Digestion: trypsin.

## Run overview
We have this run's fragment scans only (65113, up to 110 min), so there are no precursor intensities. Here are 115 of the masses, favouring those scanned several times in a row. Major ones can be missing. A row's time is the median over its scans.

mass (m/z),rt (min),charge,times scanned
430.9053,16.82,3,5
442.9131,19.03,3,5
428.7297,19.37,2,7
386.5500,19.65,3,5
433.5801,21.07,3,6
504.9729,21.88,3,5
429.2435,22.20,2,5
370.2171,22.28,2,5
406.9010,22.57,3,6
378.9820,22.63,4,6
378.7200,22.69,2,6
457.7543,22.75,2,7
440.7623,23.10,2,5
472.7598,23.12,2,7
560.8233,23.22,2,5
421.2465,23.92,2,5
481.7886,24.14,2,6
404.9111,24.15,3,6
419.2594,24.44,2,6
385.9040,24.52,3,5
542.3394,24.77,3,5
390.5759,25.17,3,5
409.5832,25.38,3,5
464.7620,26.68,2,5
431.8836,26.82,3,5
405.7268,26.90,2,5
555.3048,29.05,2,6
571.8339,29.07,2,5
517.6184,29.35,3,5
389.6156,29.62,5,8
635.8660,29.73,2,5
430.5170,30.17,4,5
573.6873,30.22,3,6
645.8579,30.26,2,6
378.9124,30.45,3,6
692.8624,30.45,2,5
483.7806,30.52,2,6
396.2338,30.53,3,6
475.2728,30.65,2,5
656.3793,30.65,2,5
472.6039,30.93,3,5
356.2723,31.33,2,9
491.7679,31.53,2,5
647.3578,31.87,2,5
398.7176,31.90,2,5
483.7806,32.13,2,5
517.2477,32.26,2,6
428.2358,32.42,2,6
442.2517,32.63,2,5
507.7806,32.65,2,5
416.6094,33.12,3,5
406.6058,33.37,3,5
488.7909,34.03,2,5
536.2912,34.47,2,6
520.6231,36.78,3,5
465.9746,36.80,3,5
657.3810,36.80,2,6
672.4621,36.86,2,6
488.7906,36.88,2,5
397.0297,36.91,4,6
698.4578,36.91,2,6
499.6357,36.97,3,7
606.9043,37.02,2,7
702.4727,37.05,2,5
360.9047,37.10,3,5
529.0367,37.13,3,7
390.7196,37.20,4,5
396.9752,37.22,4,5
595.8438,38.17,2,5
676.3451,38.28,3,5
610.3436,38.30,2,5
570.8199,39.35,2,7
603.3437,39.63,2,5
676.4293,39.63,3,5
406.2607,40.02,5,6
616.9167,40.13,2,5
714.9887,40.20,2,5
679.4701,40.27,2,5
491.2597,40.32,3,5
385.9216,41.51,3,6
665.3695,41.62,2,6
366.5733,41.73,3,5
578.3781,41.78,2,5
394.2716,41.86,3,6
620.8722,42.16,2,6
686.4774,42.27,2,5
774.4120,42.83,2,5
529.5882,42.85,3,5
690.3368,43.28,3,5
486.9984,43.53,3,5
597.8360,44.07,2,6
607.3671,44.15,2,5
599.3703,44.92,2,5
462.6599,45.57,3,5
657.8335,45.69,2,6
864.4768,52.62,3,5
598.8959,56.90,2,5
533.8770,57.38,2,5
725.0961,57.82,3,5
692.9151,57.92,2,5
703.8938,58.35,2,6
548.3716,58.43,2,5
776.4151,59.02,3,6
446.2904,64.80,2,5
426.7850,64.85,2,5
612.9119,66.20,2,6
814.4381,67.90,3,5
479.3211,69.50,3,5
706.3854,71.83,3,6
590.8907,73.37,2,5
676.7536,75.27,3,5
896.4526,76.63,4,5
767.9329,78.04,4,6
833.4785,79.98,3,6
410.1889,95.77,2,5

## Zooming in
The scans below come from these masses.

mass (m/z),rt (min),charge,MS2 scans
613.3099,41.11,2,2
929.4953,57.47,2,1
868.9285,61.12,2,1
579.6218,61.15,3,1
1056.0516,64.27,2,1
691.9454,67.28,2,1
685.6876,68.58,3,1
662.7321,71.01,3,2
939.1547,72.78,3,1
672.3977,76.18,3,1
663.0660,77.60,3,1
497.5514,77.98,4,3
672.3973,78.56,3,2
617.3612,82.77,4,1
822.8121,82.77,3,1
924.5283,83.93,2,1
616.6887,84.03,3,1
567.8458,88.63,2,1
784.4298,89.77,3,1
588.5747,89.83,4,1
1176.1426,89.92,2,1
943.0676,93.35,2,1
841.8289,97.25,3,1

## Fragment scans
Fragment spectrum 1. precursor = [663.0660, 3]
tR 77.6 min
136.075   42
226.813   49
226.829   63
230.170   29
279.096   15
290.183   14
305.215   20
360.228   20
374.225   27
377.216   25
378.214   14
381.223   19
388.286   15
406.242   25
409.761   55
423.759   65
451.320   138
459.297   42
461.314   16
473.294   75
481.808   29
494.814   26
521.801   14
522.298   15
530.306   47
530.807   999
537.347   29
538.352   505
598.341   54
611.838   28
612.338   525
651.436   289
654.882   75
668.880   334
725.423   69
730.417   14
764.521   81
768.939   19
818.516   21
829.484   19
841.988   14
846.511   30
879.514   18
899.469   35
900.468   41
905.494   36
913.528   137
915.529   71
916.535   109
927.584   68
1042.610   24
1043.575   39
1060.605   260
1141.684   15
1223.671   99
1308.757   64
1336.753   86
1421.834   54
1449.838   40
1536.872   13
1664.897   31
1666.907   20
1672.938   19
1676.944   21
Interpretation: (tmtpro)-RAQSVVDYLISK(tmtpro), 0.99
Assignments:
* 136.075 = imm(Y)
* 279.096 = internal DY
* 305.215 = whole tag
* 374.225 = b4^2
* 423.759 = b5^2
* 451.320 = y1
* 461.314 = b1
* 473.294 = b6^2
* 522.298 = b7-17^2
* 530.807 = b7^2
* 538.352 = y2
* 612.338 = b8^2
* 651.436 = y3
* 668.880 = b9^2
* 725.423 = b10^2
* 730.417 = b4-17
* 764.521 = y4
* 768.939 = b11^2
* 818.516 = a5
* 829.484 = b5-17
* 846.511 = b5
* 927.584 = y5
* 1042.610 = y6
* 1043.575 = b7-17
* 1060.605 = b7
* 1141.684 = y7
* 1223.671 = b8
* 1308.757 = a9
* 1336.753 = b9
* 1421.834 = a10
* 1449.838 = b10
* 1536.872 = b11

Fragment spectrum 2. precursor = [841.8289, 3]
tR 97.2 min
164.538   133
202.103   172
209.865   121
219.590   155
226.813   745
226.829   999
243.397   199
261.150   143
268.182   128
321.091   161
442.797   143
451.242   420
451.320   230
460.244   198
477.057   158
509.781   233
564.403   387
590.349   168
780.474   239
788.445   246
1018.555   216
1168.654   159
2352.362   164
Interpretation: (tmtpro)-ADVPTMVLVPAFVVSELK(tmtpro), 0.90
Assignments:
* 451.320 = y1
* 564.403 = y2
* 590.349 = b3
* 780.474 = y4
* 788.445 = b5
* 1018.555 = b7

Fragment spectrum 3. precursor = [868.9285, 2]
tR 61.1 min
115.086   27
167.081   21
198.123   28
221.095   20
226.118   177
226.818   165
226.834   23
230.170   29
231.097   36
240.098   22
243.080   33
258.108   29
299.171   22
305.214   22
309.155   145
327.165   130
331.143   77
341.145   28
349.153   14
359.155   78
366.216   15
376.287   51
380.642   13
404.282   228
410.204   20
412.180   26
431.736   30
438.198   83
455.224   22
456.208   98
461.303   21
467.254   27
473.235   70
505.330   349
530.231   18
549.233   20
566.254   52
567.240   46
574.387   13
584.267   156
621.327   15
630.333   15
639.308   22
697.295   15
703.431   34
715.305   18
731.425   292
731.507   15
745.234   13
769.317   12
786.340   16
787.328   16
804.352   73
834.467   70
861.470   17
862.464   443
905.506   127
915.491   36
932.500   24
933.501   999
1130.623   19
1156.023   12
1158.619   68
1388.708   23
Interpretation: (tmtpro)-VTPEMAPQTEQMA, 0.99
Assignments:
* 198.123 = internal PQ-28
* 221.095 = y2
* 226.118 = internal PQ
* 231.097 = internal TE
* 240.098 = internal EQ-18
* 258.108 = internal EQ
* 305.214 = whole tag
* 309.155 = internal PQT-18
* 327.165 = internal PQT
* 331.143 = y3-18
* 341.145 = internal QTE-18
* 349.153 = y3
* 359.155 = internal QTE
* 376.287 = a1
* 404.282 = b1
* 456.208 = internal PQTE
* 505.330 = b2
* 574.387 = a3
* 584.267 = internal PQTEQ
* 703.431 = a4
* 715.305 = internal PQTEQM
* 731.425 = b4
* 786.340 = y7-18
* 787.328 = y7-17
* 804.352 = y7
* 834.467 = a5
* 862.464 = b5
* 905.506 = a6
* 915.491 = b6-18
* 933.501 = b6
* 1130.623 = a8
* 1158.619 = b8
* 1388.708 = b10

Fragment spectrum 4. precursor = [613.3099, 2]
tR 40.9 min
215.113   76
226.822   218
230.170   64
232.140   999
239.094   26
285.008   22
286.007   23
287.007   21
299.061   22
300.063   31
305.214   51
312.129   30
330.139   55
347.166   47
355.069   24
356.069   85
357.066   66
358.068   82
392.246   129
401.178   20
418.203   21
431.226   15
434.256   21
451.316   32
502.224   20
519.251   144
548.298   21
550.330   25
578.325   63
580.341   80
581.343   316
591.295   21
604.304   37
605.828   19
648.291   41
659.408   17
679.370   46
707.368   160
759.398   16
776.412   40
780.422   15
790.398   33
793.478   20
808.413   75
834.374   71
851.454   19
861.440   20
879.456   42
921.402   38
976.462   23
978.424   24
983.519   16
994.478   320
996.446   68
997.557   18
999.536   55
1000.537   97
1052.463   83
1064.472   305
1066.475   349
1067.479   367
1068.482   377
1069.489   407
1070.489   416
Interpretation: (tmtpro)-SWETADGR, 0.99
Assignments:
* 215.113 = y2-17
* 232.140 = y2
* 305.214 = whole tag
* 330.139 = y3-17
* 347.166 = y3
* 392.246 = b1
* 401.178 = y4-17
* 418.203 = y4
* 502.224 = y5-17
* 519.251 = y5
* 550.330 = a2
* 578.325 = b2
* 604.304 = precursor-18^2
* 648.291 = y6
* 679.370 = a3
* 707.368 = b3
* 780.422 = a4
* 790.398 = b4-18
* 808.413 = b4
* 834.374 = y7
* 851.454 = a5
* 861.440 = b5-18
* 879.456 = b5
* 976.462 = b6-18
* 994.478 = b6

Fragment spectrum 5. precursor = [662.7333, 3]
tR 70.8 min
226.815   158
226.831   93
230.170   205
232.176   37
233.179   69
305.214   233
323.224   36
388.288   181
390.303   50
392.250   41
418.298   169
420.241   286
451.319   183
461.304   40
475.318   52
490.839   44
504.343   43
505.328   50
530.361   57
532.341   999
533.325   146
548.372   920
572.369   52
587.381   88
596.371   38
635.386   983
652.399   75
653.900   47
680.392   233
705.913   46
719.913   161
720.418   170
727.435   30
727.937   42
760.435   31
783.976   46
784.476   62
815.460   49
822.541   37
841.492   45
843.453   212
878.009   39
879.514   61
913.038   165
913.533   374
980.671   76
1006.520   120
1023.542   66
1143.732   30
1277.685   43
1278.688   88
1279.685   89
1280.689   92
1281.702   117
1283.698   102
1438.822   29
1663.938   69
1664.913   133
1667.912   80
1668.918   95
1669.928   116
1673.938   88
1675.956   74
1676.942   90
Interpretation: (tmtpro)-DLFYYK(tmtpro)PK(tmtpro), 0.99
Assignments:
* 305.214 = whole tag
* 392.250 = a1
* 420.241 = b1
* 451.319 = y1
* 490.839 = y3^2
* 505.328 = a2
* 530.361 = y2-18
* 533.325 = b2
* 548.372 = y2
* 572.369 = y4^2
* 652.399 = a3
* 653.900 = y5^2
* 680.392 = b3
* 719.913 = b6^2
* 720.418 = b6^2+i
* 727.435 = y6^2
* 727.937 = y6^2+i
* 783.976 = y7^2
* 784.476 = y7^2+i
* 815.460 = a4
* 843.453 = b4
* 980.671 = y3
* 1006.520 = b5
* 1143.732 = y4
* 1438.822 = b6

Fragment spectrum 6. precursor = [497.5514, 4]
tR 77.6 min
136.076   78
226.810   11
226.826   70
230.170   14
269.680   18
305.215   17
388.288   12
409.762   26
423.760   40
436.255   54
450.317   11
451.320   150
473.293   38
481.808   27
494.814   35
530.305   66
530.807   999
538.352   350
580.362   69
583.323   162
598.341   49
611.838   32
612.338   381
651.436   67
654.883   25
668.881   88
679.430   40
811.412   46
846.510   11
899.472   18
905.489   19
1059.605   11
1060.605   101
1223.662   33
Same neutral mass as scan 1, at another charge and at about the same time. The peaks in common include that scan's b7, b7^2, b8, b8^2, b9^2, y1, y2 and y3.
Interpretation: (tmtpro)-RAQSVVDYLISK(tmtpro), 0.99
Assignments:
* 136.076 = imm(Y)
* 269.680 = y2^2
* 305.215 = whole tag
* 423.760 = b5^2
* 451.320 = y1
* 473.293 = b6^2
* 530.807 = b7^2
* 538.352 = y2
* 612.338 = b8^2
* 651.436 = y3
* 668.881 = b9^2
* 846.510 = b5
* 1060.605 = b7
* 1223.662 = b8

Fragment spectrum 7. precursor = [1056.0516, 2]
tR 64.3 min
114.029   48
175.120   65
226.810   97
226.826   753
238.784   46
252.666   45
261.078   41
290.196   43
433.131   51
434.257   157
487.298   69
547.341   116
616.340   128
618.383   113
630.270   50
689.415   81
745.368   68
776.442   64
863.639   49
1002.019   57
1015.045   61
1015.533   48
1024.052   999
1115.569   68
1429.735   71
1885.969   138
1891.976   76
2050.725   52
Interpretation: (tmtpro)-ELAASGVM(ox)LTSDENVVR, 0.99
Assignments:
* 175.120 = y1
* 434.257 = b1
* 487.298 = y4
* 547.341 = b2
* 616.340 = y5
* 618.383 = b3
* 689.415 = b4
* 776.442 = b5
* 1024.052 = precursor-64^2
* 1115.569 = y10-64
* 1429.735 = y14-64

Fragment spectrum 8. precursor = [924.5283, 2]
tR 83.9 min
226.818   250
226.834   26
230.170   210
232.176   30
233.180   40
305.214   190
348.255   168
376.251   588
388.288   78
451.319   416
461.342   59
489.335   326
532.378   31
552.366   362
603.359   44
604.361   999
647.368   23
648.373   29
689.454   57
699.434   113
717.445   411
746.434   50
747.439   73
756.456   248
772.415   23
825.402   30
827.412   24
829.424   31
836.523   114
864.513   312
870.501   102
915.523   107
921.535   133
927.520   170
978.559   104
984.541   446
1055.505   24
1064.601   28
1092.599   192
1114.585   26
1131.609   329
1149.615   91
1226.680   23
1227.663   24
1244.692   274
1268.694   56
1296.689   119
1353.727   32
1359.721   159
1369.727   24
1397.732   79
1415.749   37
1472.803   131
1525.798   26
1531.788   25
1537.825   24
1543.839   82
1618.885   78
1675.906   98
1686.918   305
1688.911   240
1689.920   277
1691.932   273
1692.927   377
Interpretation: (tmtpro)-AIDLFGGNGFTK(tmtpro), 0.99
Assignments:
* 305.214 = whole tag
* 348.255 = a1
* 376.251 = b1
* 451.319 = y1
* 461.342 = a2
* 489.335 = b2
* 552.366 = y2
* 604.361 = b3
* 689.454 = a4
* 699.434 = y3
* 717.445 = b4
* 756.456 = y4
* 836.523 = a5
* 864.513 = b5
* 870.501 = y5
* 915.523 = precursor-18^2
* 921.535 = b6
* 927.520 = y6
* 978.559 = b7
* 984.541 = y7
* 1064.601 = a8
* 1092.599 = b8
* 1114.585 = y8-17
* 1131.609 = y8
* 1149.615 = b9
* 1226.680 = y9-18
* 1227.663 = y9-17
* 1244.692 = y9
* 1268.694 = a10
* 1296.689 = b10
* 1359.721 = y10
* 1397.732 = b11
* 1472.803 = y11

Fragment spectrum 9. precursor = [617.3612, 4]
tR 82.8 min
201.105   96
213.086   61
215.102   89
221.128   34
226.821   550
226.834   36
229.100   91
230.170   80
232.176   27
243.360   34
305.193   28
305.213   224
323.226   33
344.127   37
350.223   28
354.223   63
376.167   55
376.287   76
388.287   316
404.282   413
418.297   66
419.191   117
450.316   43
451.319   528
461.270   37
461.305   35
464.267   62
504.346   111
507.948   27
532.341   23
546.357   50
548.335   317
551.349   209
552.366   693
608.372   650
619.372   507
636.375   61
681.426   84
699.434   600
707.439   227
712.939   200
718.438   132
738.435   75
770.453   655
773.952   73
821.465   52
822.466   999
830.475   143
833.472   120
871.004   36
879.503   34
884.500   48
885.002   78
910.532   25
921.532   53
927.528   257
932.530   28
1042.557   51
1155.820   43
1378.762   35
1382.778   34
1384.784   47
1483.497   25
Interpretation: (tmtpro)-VFGVDVAK(tmtpro)DPMFTK(tmtpro), 0.99
Assignments:
* 201.105 = internal PM-28
* 213.086 = internal DP
* 215.102 = internal VD
* 229.100 = internal PM
* 305.213 = whole tag
* 344.127 = internal DPM
* 350.223 = y3^2
* 376.167 = internal PMF
* 376.287 = a1
* 404.282 = b1
* 419.191 = internal FGVD
* 451.319 = y1
* 464.267 = y5^2
* 504.346 = internal AK(tmtpro)
* 548.335 = internal K(tmtpro)D
* 551.349 = b2
* 552.366 = y2
* 608.372 = b3
* 619.372 = internal AK(tmtpro)D
* 681.426 = y3-18
* 699.434 = y3
* 707.439 = b4
* 712.939 = b8^2
* 718.438 = internal DVAK(tmtpro)
* 770.453 = b9^2
* 822.466 = b5
* 830.475 = y4
* 884.500 = b11^2
* 885.002 = b11^2+i
* 921.532 = b6
* 927.528 = y5
* 1042.557 = y6

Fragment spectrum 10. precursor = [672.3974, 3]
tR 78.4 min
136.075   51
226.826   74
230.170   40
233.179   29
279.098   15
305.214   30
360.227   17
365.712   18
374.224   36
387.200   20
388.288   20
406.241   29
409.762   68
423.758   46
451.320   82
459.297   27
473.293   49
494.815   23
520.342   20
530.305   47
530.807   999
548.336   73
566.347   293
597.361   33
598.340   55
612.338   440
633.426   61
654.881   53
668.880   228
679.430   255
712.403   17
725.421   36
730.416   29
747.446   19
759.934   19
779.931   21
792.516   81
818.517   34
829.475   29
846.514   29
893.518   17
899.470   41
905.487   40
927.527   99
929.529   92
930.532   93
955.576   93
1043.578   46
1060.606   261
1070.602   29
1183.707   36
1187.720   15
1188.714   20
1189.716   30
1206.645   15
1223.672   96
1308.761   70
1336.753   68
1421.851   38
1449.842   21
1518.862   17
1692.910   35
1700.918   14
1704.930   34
Against scan 6, this peptide measures about 27.99 Da heavier. Recurring here: scan 6's b5^2, b6^2, b7, b7^2, b8, b8^2, b9^2 and y1. Moved by the same mass: that scan's y2 to 566.347, y3 to 679.430.
Interpretation: (tmtpro)-RAQSVVDYLIS(fo)K(tmtpro), 0.90
Assignments:
* 136.075 = imm(Y)
* 279.098 = internal DY
* 305.214 = whole tag
* 365.712 = b4-17^2
* 374.224 = b4^2
* 423.758 = b5^2
* 451.320 = y1
* 473.293 = b6^2
* 530.807 = b7^2
* 548.336 = y2-18
* 566.347 = y2
* 612.338 = b8^2
* 668.880 = b9^2
* 679.430 = y3
* 725.421 = b10^2
* 730.416 = b4-17
* 747.446 = b4
* 792.516 = y4
* 818.517 = a5
* 846.514 = b5
* 955.576 = y5
* 1043.578 = b7-17
* 1060.606 = b7
* 1070.602 = y6
* 1206.645 = b8-17
* 1223.672 = b8
* 1308.761 = a9
* 1336.753 = b9
* 1421.851 = a10
* 1449.842 = b10

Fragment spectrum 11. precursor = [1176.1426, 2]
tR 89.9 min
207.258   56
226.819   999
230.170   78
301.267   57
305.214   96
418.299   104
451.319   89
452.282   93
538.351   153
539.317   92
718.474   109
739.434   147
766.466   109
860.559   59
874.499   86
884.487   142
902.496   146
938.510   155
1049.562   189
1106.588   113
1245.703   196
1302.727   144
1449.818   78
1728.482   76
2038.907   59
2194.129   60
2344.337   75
Interpretation: (tmtpro)-FSLSYFGPPIGDLDSK(tmtpro), 0.99
Assignments:
* 305.214 = whole tag
* 451.319 = y1
* 452.282 = b1
* 538.351 = y2
* 539.317 = b2
* 739.434 = b4
* 766.466 = y4
* 874.499 = a5
* 884.487 = b5-18
* 902.496 = b5
* 938.510 = y6
* 1049.562 = b6
* 1106.588 = b7
* 1245.703 = y9
* 1302.727 = y10

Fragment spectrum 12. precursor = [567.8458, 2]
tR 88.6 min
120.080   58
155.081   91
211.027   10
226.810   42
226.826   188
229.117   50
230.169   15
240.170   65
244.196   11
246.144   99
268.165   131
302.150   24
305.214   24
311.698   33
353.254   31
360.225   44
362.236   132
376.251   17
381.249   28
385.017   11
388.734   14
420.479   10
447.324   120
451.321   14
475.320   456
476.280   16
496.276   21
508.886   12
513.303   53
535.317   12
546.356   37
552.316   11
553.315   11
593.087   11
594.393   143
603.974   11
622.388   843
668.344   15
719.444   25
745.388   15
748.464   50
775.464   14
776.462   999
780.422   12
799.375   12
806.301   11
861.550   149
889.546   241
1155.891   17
Interpretation: (tmtpro)-GIFPGLLN, 0.99
Assignments:
* 120.080 = imm(F)
* 155.081 = internal PG
* 229.117 = y2-17
* 246.144 = y2
* 268.165 = internal PGL
* 302.150 = internal FPG
* 305.214 = whole tag
* 362.236 = b1
* 381.249 = internal PGLL
* 447.324 = a2
* 475.320 = b2
* 496.276 = y5-17
* 513.303 = y5
* 594.393 = a3
* 622.388 = b3
* 719.444 = b4
* 748.464 = a5
* 776.462 = b5
* 861.550 = a6
* 889.546 = b6

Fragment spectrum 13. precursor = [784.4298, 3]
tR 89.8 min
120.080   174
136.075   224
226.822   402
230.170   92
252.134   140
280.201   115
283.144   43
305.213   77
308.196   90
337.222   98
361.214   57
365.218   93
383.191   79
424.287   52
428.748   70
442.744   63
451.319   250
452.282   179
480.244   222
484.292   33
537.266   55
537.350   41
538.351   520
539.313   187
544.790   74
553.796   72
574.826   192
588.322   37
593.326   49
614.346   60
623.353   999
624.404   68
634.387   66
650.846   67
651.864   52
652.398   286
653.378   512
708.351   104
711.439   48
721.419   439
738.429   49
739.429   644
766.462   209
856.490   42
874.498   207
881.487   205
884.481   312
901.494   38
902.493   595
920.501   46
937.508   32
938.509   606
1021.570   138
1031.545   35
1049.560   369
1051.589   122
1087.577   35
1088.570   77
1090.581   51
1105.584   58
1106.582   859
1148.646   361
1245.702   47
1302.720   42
The same neutral mass as scan 11, in a different charge state and at about the same time. The peaks in common include that scan's b6, b7, y1, y2, y4, y6, y9 and y10.
Interpretation: (tmtpro)-FSLSYFGPPIGDLDSK(tmtpro), 0.99
Assignments:
* 120.080 = imm(F)
* 136.075 = imm(Y)
* 252.134 = internal GPP
* 305.213 = whole tag
* 308.196 = internal PPI
* 365.218 = internal GPPI
* 383.191 = internal PIGD
* 424.287 = a1
* 451.319 = y1
* 452.282 = b1
* 480.244 = internal PPIGD
* 538.351 = y2
* 539.313 = b2
* 574.826 = y8^2
* 593.326 = internal PPIGDL
* 614.346 = y9-18^2
* 623.353 = y9^2
* 624.404 = a3
* 634.387 = b3-18
* 651.864 = y10^2
* 652.398 = b3
* 653.378 = y3
* 711.439 = a4
* 721.419 = b4-18
* 739.429 = b4
* 766.462 = y4
* 874.498 = a5
* 881.487 = y5
* 884.481 = b5-18
* 902.493 = b5
* 920.501 = y6-18
* 938.509 = y6
* 1021.570 = a6
* 1031.545 = b6-18
* 1049.560 = b6
* 1051.589 = y7
* 1088.570 = b7-18
* 1106.582 = b7
* 1148.646 = y8
* 1245.702 = y9
* 1302.720 = y10

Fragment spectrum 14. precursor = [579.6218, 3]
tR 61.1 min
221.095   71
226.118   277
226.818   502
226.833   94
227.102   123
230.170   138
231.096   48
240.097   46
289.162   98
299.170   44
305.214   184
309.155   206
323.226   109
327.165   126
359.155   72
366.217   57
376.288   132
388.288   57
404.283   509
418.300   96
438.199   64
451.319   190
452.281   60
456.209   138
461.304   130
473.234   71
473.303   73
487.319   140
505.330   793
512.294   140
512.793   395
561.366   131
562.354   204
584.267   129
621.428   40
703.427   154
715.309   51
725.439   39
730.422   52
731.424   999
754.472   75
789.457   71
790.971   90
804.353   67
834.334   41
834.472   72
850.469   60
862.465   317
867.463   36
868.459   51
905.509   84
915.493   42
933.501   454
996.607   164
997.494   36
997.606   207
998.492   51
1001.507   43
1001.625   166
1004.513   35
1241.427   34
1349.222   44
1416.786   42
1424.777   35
The same neutral mass as scan 3, in a different charge state and at about the same time. Recurring here: that scan's b1, b2, b4, b5, b6, y2 and y7.
Interpretation: (tmtpro)-VTPEMAPQTEQMA, 0.99
Assignments:
* 221.095 = y2
* 305.214 = whole tag
* 309.155 = internal PQT-18
* 327.165 = internal PQT
* 359.155 = internal QTE
* 376.288 = a1
* 404.283 = b1
* 456.209 = internal PQTE
* 487.319 = b2-18
* 505.330 = b2
* 584.267 = internal PQTEQ
* 703.427 = a4
* 715.309 = internal PQTEQM
* 731.424 = b4
* 804.353 = y7
* 834.472 = a5
* 862.465 = b5
* 905.509 = a6
* 915.493 = b6-18
* 933.501 = b6

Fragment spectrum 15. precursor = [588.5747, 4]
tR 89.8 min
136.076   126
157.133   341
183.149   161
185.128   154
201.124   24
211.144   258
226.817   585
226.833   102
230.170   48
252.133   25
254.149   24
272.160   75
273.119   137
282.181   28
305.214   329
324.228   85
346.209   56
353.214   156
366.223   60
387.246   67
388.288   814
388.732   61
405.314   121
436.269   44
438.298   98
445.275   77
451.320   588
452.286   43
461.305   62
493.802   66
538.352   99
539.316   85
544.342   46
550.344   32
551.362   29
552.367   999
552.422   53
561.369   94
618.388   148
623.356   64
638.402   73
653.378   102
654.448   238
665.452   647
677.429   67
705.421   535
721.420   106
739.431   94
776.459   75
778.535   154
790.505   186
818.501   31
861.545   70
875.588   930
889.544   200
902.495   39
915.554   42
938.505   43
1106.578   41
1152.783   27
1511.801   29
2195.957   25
Same neutral mass as scan 11, at another charge and at about the same time. Shared peaks include scan 11's b1, b2, b4, b5, b7, y1, y2 and y6.
Interpretation: (tmtpro)-FSLSYFGPPIGDLDSK(tmtpro), 0.90
Assignments:
* 136.076 = imm(Y)
* 305.214 = whole tag
* 451.320 = y1
* 452.286 = b1
* 538.352 = y2
* 539.316 = b2
* 623.356 = y9^2
* 653.378 = y3
* 721.420 = b4-18
* 739.431 = b4
* 902.495 = b5
* 938.505 = y6
* 1106.578 = b7

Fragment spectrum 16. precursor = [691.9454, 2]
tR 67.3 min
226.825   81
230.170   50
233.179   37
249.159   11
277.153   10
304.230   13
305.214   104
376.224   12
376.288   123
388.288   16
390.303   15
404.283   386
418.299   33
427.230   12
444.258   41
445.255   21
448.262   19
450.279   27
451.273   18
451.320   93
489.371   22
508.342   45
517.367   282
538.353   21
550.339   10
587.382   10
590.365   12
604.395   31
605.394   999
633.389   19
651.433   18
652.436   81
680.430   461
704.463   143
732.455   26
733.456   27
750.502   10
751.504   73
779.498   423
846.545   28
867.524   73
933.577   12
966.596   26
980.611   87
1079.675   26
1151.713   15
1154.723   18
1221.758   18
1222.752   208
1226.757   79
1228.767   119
Interpretation: (tmtpro)-LSQVLSK(tmtpro), 0.55
Assignments:
* 305.214 = whole tag
* 390.303 = a1
* 418.299 = b1
* 451.320 = y1
* 538.353 = y2
* 605.394 = a3
* 633.389 = b3
* 651.433 = y3
* 704.463 = a4
* 732.455 = b4
* 750.502 = y4

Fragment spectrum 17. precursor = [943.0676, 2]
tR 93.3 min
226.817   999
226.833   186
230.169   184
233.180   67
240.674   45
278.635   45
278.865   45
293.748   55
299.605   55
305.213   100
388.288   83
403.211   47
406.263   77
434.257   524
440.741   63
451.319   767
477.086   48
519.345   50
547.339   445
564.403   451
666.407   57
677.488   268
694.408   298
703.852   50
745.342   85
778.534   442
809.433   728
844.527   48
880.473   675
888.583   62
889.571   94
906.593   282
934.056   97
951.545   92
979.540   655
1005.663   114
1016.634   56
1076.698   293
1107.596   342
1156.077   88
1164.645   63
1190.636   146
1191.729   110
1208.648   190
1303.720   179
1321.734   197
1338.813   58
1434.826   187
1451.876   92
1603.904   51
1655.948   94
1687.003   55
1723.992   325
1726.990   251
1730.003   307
Interpretation: (tmtpro)-ELFDAVQTLLK(tmtpro), 0.99
Assignments:
* 305.213 = whole tag
* 406.263 = a1
* 434.257 = b1
* 451.319 = y1
* 519.345 = a2
* 547.339 = b2
* 564.403 = y2
* 666.407 = a3
* 677.488 = y3
* 694.408 = b3
* 778.534 = y4
* 809.433 = b4
* 880.473 = b5
* 888.583 = y5-18
* 889.571 = y5-17
* 906.593 = y5
* 934.056 = precursor-18^2
* 951.545 = a6
* 979.540 = b6
* 1005.663 = y6
* 1076.698 = y7
* 1107.596 = b7
* 1190.636 = b8-18
* 1191.729 = y8
* 1208.648 = b8
* 1303.720 = b9-18
* 1321.734 = b9
* 1434.826 = b10
* 1451.876 = y10

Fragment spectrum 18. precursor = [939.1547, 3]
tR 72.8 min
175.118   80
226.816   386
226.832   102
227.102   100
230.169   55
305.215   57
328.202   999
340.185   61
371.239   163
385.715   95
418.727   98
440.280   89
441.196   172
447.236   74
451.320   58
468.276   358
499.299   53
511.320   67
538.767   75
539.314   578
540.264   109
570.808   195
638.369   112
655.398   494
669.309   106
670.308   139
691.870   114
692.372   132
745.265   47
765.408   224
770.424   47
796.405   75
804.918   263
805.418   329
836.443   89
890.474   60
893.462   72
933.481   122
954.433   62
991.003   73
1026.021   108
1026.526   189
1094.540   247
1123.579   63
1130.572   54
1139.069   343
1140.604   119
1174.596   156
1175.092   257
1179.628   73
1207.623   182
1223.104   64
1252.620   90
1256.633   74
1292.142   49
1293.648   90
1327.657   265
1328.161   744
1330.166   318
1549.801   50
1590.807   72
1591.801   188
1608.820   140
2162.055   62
Interpretation: (tmtpro)-YAPEAGGSGIPEIEGALEDQRPVR, 0.99
Assignments:
* 175.118 = y1
* 227.102 = internal PE
* 305.215 = whole tag
* 328.202 = y5^2
* 340.185 = internal IPE
* 371.239 = y3
* 385.715 = y6^2
* 440.280 = a1
* 468.276 = b1
* 511.320 = a2
* 539.314 = b2
* 570.808 = y10^2
* 638.369 = y5-17
* 655.398 = y5
* 691.870 = y12^2
* 692.372 = y12^2+i
* 765.408 = b4
* 770.424 = y6
* 796.405 = y14-17^2
* 804.918 = y14^2
* 805.418 = y14^2+i
* 836.443 = b5
* 893.462 = b6
* 933.481 = y17^2
* 1026.021 = y20^2
* 1026.526 = y20^2+i
* 1094.540 = b9
* 1123.579 = y10-17
* 1139.069 = y22^2
* 1140.604 = y10
* 1174.596 = y23^2
* 1175.092 = y23^2+i
* 1179.628 = a10
* 1207.623 = b10
* 1223.104 = b21^2
* 1252.620 = y11-17
* 1590.807 = y14-18
* 1591.801 = y14-17
* 1608.820 = y14

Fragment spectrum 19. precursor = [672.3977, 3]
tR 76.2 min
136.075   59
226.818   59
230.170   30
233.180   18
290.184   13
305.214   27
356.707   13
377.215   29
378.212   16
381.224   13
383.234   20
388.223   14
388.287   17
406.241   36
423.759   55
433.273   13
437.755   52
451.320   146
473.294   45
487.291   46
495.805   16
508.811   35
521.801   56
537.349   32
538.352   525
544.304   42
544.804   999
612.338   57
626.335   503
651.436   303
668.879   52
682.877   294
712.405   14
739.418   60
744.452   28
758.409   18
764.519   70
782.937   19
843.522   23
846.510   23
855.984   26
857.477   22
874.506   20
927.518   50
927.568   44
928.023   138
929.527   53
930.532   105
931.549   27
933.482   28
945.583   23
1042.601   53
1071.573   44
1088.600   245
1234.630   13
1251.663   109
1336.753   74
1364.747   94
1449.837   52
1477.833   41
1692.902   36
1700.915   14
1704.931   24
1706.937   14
Compared with scan 6, the neutral mass is about 27.99 Da heavier. The peaks in common include that scan's y1, y2 and y3. Moved by the same mass, divided by the ion's charge: that scan's b5 to 874.506, b5^2 to 437.755, b6^2 to 487.291, b7 to 1088.600, b7^2 to 544.804.
Interpretation: (tmtpro)-RAQS(fo)VVDYLISK(tmtpro), 0.85
Assignments:
* 136.075 = imm(Y)
* 305.214 = whole tag
* 388.223 = b4^2
* 437.755 = b5^2
* 451.320 = y1
* 487.291 = b6^2
* 538.352 = y2
* 544.804 = b7^2
* 626.335 = b8^2
* 651.436 = y3
* 682.877 = b9^2
* 739.418 = b10^2
* 758.409 = b4-17
* 764.519 = y4
* 782.937 = b11^2
* 846.510 = a5
* 857.477 = b5-17
* 874.506 = b5
* 1042.601 = y6
* 1071.573 = b7-17
* 1088.600 = b7
* 1234.630 = b8-17
* 1251.663 = b8
* 1336.753 = a9
* 1364.747 = b9
* 1449.837 = a10
* 1477.833 = b10

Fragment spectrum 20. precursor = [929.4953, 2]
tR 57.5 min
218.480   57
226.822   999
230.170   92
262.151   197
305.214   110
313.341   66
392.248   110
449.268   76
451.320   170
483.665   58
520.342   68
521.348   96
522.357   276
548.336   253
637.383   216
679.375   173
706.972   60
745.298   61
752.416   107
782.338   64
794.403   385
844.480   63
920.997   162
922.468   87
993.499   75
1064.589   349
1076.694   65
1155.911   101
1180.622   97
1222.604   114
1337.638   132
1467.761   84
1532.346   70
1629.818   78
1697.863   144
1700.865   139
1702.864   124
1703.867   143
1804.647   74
Interpretation: (tmtpro)-SGVMDGAALDDAK(tmtpro), 0.99
Assignments:
* 305.214 = whole tag
* 392.248 = b1
* 449.268 = b2
* 451.320 = y1
* 520.342 = a3
* 522.357 = y2
* 548.336 = b3
* 637.383 = y3
* 679.375 = b4
* 752.416 = y4
* 794.403 = b5
* 922.468 = b7
* 993.499 = b8
* 1064.589 = y8

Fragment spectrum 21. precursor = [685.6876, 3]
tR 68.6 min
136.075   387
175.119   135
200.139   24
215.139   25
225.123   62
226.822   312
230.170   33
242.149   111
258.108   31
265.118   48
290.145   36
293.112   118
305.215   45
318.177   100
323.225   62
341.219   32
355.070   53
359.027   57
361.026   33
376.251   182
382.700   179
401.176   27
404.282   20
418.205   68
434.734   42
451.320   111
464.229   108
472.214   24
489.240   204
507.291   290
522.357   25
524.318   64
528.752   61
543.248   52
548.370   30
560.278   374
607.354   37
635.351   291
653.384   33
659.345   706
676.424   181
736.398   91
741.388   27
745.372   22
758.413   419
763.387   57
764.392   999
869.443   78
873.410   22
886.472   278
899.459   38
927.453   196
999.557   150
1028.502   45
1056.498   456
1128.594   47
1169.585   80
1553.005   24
Interpretation: (tmtpro)-AMQEYELQVVAAQDR, 0.99
Assignments:
* 136.075 = imm(Y)
* 175.119 = y1
* 242.149 = internal LQ
* 258.108 = internal QE
* 265.118 = internal EY-28
* 290.145 = y2
* 293.112 = internal EY
* 305.215 = whole tag
* 341.219 = internal LQV
* 376.251 = b1
* 401.176 = y3-17
* 418.205 = y3
* 434.734 = y8-18^2
* 472.214 = y4-17
* 489.240 = y4
* 507.291 = b2
* 543.248 = y5-17
* 560.278 = y5
* 607.354 = a3
* 635.351 = b3
* 659.345 = y6
* 736.398 = a4
* 741.388 = y7-17
* 758.413 = y7
* 764.392 = b4
* 869.443 = y8-17
* 886.472 = y8
* 899.459 = a5
* 927.453 = b5
* 999.557 = y9
* 1028.502 = a6
* 1056.498 = b6
* 1128.594 = y10
* 1169.585 = b7

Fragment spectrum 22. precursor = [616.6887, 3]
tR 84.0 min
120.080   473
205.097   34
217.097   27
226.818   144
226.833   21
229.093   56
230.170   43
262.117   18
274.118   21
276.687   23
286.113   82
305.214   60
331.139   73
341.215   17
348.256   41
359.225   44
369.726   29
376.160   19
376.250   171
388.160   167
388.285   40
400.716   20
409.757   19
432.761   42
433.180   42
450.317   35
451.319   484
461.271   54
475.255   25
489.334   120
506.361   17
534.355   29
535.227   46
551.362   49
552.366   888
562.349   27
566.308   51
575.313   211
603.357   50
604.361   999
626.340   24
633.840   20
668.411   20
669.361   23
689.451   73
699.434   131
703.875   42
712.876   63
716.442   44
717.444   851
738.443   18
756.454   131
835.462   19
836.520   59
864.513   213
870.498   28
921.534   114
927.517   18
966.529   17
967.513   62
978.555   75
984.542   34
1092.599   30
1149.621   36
Same neutral mass as scan 8, at another charge and at about the same time. The peaks in common include that scan's b9, y1, y2, y3, y4, y5, y6 and y7.
Interpretation: (tmtpro)-AIDLFGGNGFTK(tmtpro), 0.99
Assignments:
* 120.080 = imm(F)
* 205.097 = internal FG
* 229.093 = internal GGN
* 262.117 = internal FGG
* 276.687 = y2^2
* 286.113 = internal GGNG
* 305.214 = whole tag
* 341.215 = y3-18^2
* 348.256 = a1
* 369.726 = y4-18^2
* 376.160 = internal FGGN
* 376.250 = b1
* 451.319 = y1
* 489.334 = b2
* 534.355 = y2-18
* 552.366 = y2
* 566.308 = y8^2
* 604.361 = b3
* 689.451 = a4
* 699.434 = y3
* 717.444 = b4
* 738.443 = y4-18
* 756.454 = y4
* 836.520 = a5
* 864.513 = b5
* 870.498 = y5
* 921.534 = b6
* 927.517 = y6
* 966.529 = y7-18
* 967.513 = y7-17
* 978.555 = b7
* 984.542 = y7
* 1092.599 = b8
* 1149.621 = b9

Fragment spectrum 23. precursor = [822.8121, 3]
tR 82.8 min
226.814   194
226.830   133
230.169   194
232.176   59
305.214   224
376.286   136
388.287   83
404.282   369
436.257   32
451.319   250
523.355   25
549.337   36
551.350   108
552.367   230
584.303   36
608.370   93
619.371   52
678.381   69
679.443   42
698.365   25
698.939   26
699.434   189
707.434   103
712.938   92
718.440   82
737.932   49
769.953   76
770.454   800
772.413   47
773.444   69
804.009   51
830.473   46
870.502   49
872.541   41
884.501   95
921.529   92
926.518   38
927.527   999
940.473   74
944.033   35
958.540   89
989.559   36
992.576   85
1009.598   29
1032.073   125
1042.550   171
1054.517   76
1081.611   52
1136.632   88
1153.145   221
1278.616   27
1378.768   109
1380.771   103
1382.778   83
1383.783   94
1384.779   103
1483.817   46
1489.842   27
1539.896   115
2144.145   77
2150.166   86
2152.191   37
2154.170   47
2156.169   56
Same neutral mass as scan 9, at another charge and at about the same time. The peaks in common include scan 9's b9^2, b11^2, y1, y2, y3, y4, y5 and y6.
Interpretation: (tmtpro)-VFGVDVAK(tmtpro)DPMFTK(tmtpro), 0.99
Assignments:
* 305.214 = whole tag
* 376.286 = a1
* 404.282 = b1
* 451.319 = y1
* 523.355 = a2
* 551.350 = b2
* 552.367 = y2
* 608.370 = b3
* 619.371 = internal AK(tmtpro)D
* 679.443 = a4
* 699.434 = y3
* 707.434 = b4
* 712.938 = b8^2
* 718.440 = internal DVAK(tmtpro)
* 737.932 = y7^2
* 770.454 = b9^2
* 773.444 = y8^2
* 830.473 = y4
* 884.501 = b11^2
* 921.529 = b6
* 927.527 = y5
* 958.540 = y12^2
* 992.576 = b7
* 1032.073 = y13^2
* 1042.550 = y6
* 1539.896 = b9

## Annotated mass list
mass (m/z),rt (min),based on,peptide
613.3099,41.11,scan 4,(tmtpro)-SWETADGR
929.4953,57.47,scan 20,(tmtpro)-SGVMDGAALDDAK(tmtpro)
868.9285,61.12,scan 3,(tmtpro)-VTPEMAPQTEQMA
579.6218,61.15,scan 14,(tmtpro)-VTPEMAPQTEQMA
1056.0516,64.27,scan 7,(tmtpro)-ELAASGVM(ox)LTSDENVVR
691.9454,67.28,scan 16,(tmtpro)-LSQVLSK(tmtpro) (uncertain)
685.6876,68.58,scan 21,(tmtpro)-AMQEYELQVVAAQDR
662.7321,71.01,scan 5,(tmtpro)-DLFYYK(tmtpro)PK(tmtpro)
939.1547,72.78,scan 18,(tmtpro)-YAPEAGGSGIPEIEGALEDQRPVR
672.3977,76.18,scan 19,(tmtpro)-RAQS(fo)VVDYLISK(tmtpro)
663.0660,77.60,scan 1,(tmtpro)-RAQSVVDYLISK(tmtpro)
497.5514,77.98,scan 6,(tmtpro)-RAQSVVDYLISK(tmtpro)
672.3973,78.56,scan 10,(tmtpro)-RAQSVVDYLIS(fo)K(tmtpro)
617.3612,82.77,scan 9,(tmtpro)-VFGVDVAK(tmtpro)DPMFTK(tmtpro)
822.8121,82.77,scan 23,(tmtpro)-VFGVDVAK(tmtpro)DPMFTK(tmtpro)
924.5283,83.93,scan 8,(tmtpro)-AIDLFGGNGFTK(tmtpro)
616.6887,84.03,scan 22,(tmtpro)-AIDLFGGNGFTK(tmtpro)
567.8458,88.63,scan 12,(tmtpro)-GIFPGLLN
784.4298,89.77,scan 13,(tmtpro)-FSLSYFGPPIGDLDSK(tmtpro)
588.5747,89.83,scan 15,(tmtpro)-FSLSYFGPPIGDLDSK(tmtpro)
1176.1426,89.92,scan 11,(tmtpro)-FSLSYFGPPIGDLDSK(tmtpro)
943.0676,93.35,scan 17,(tmtpro)-ELFDAVQTLLK(tmtpro)
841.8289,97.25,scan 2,(tmtpro)-ADVPTMVLVPAFVVSELK(tmtpro)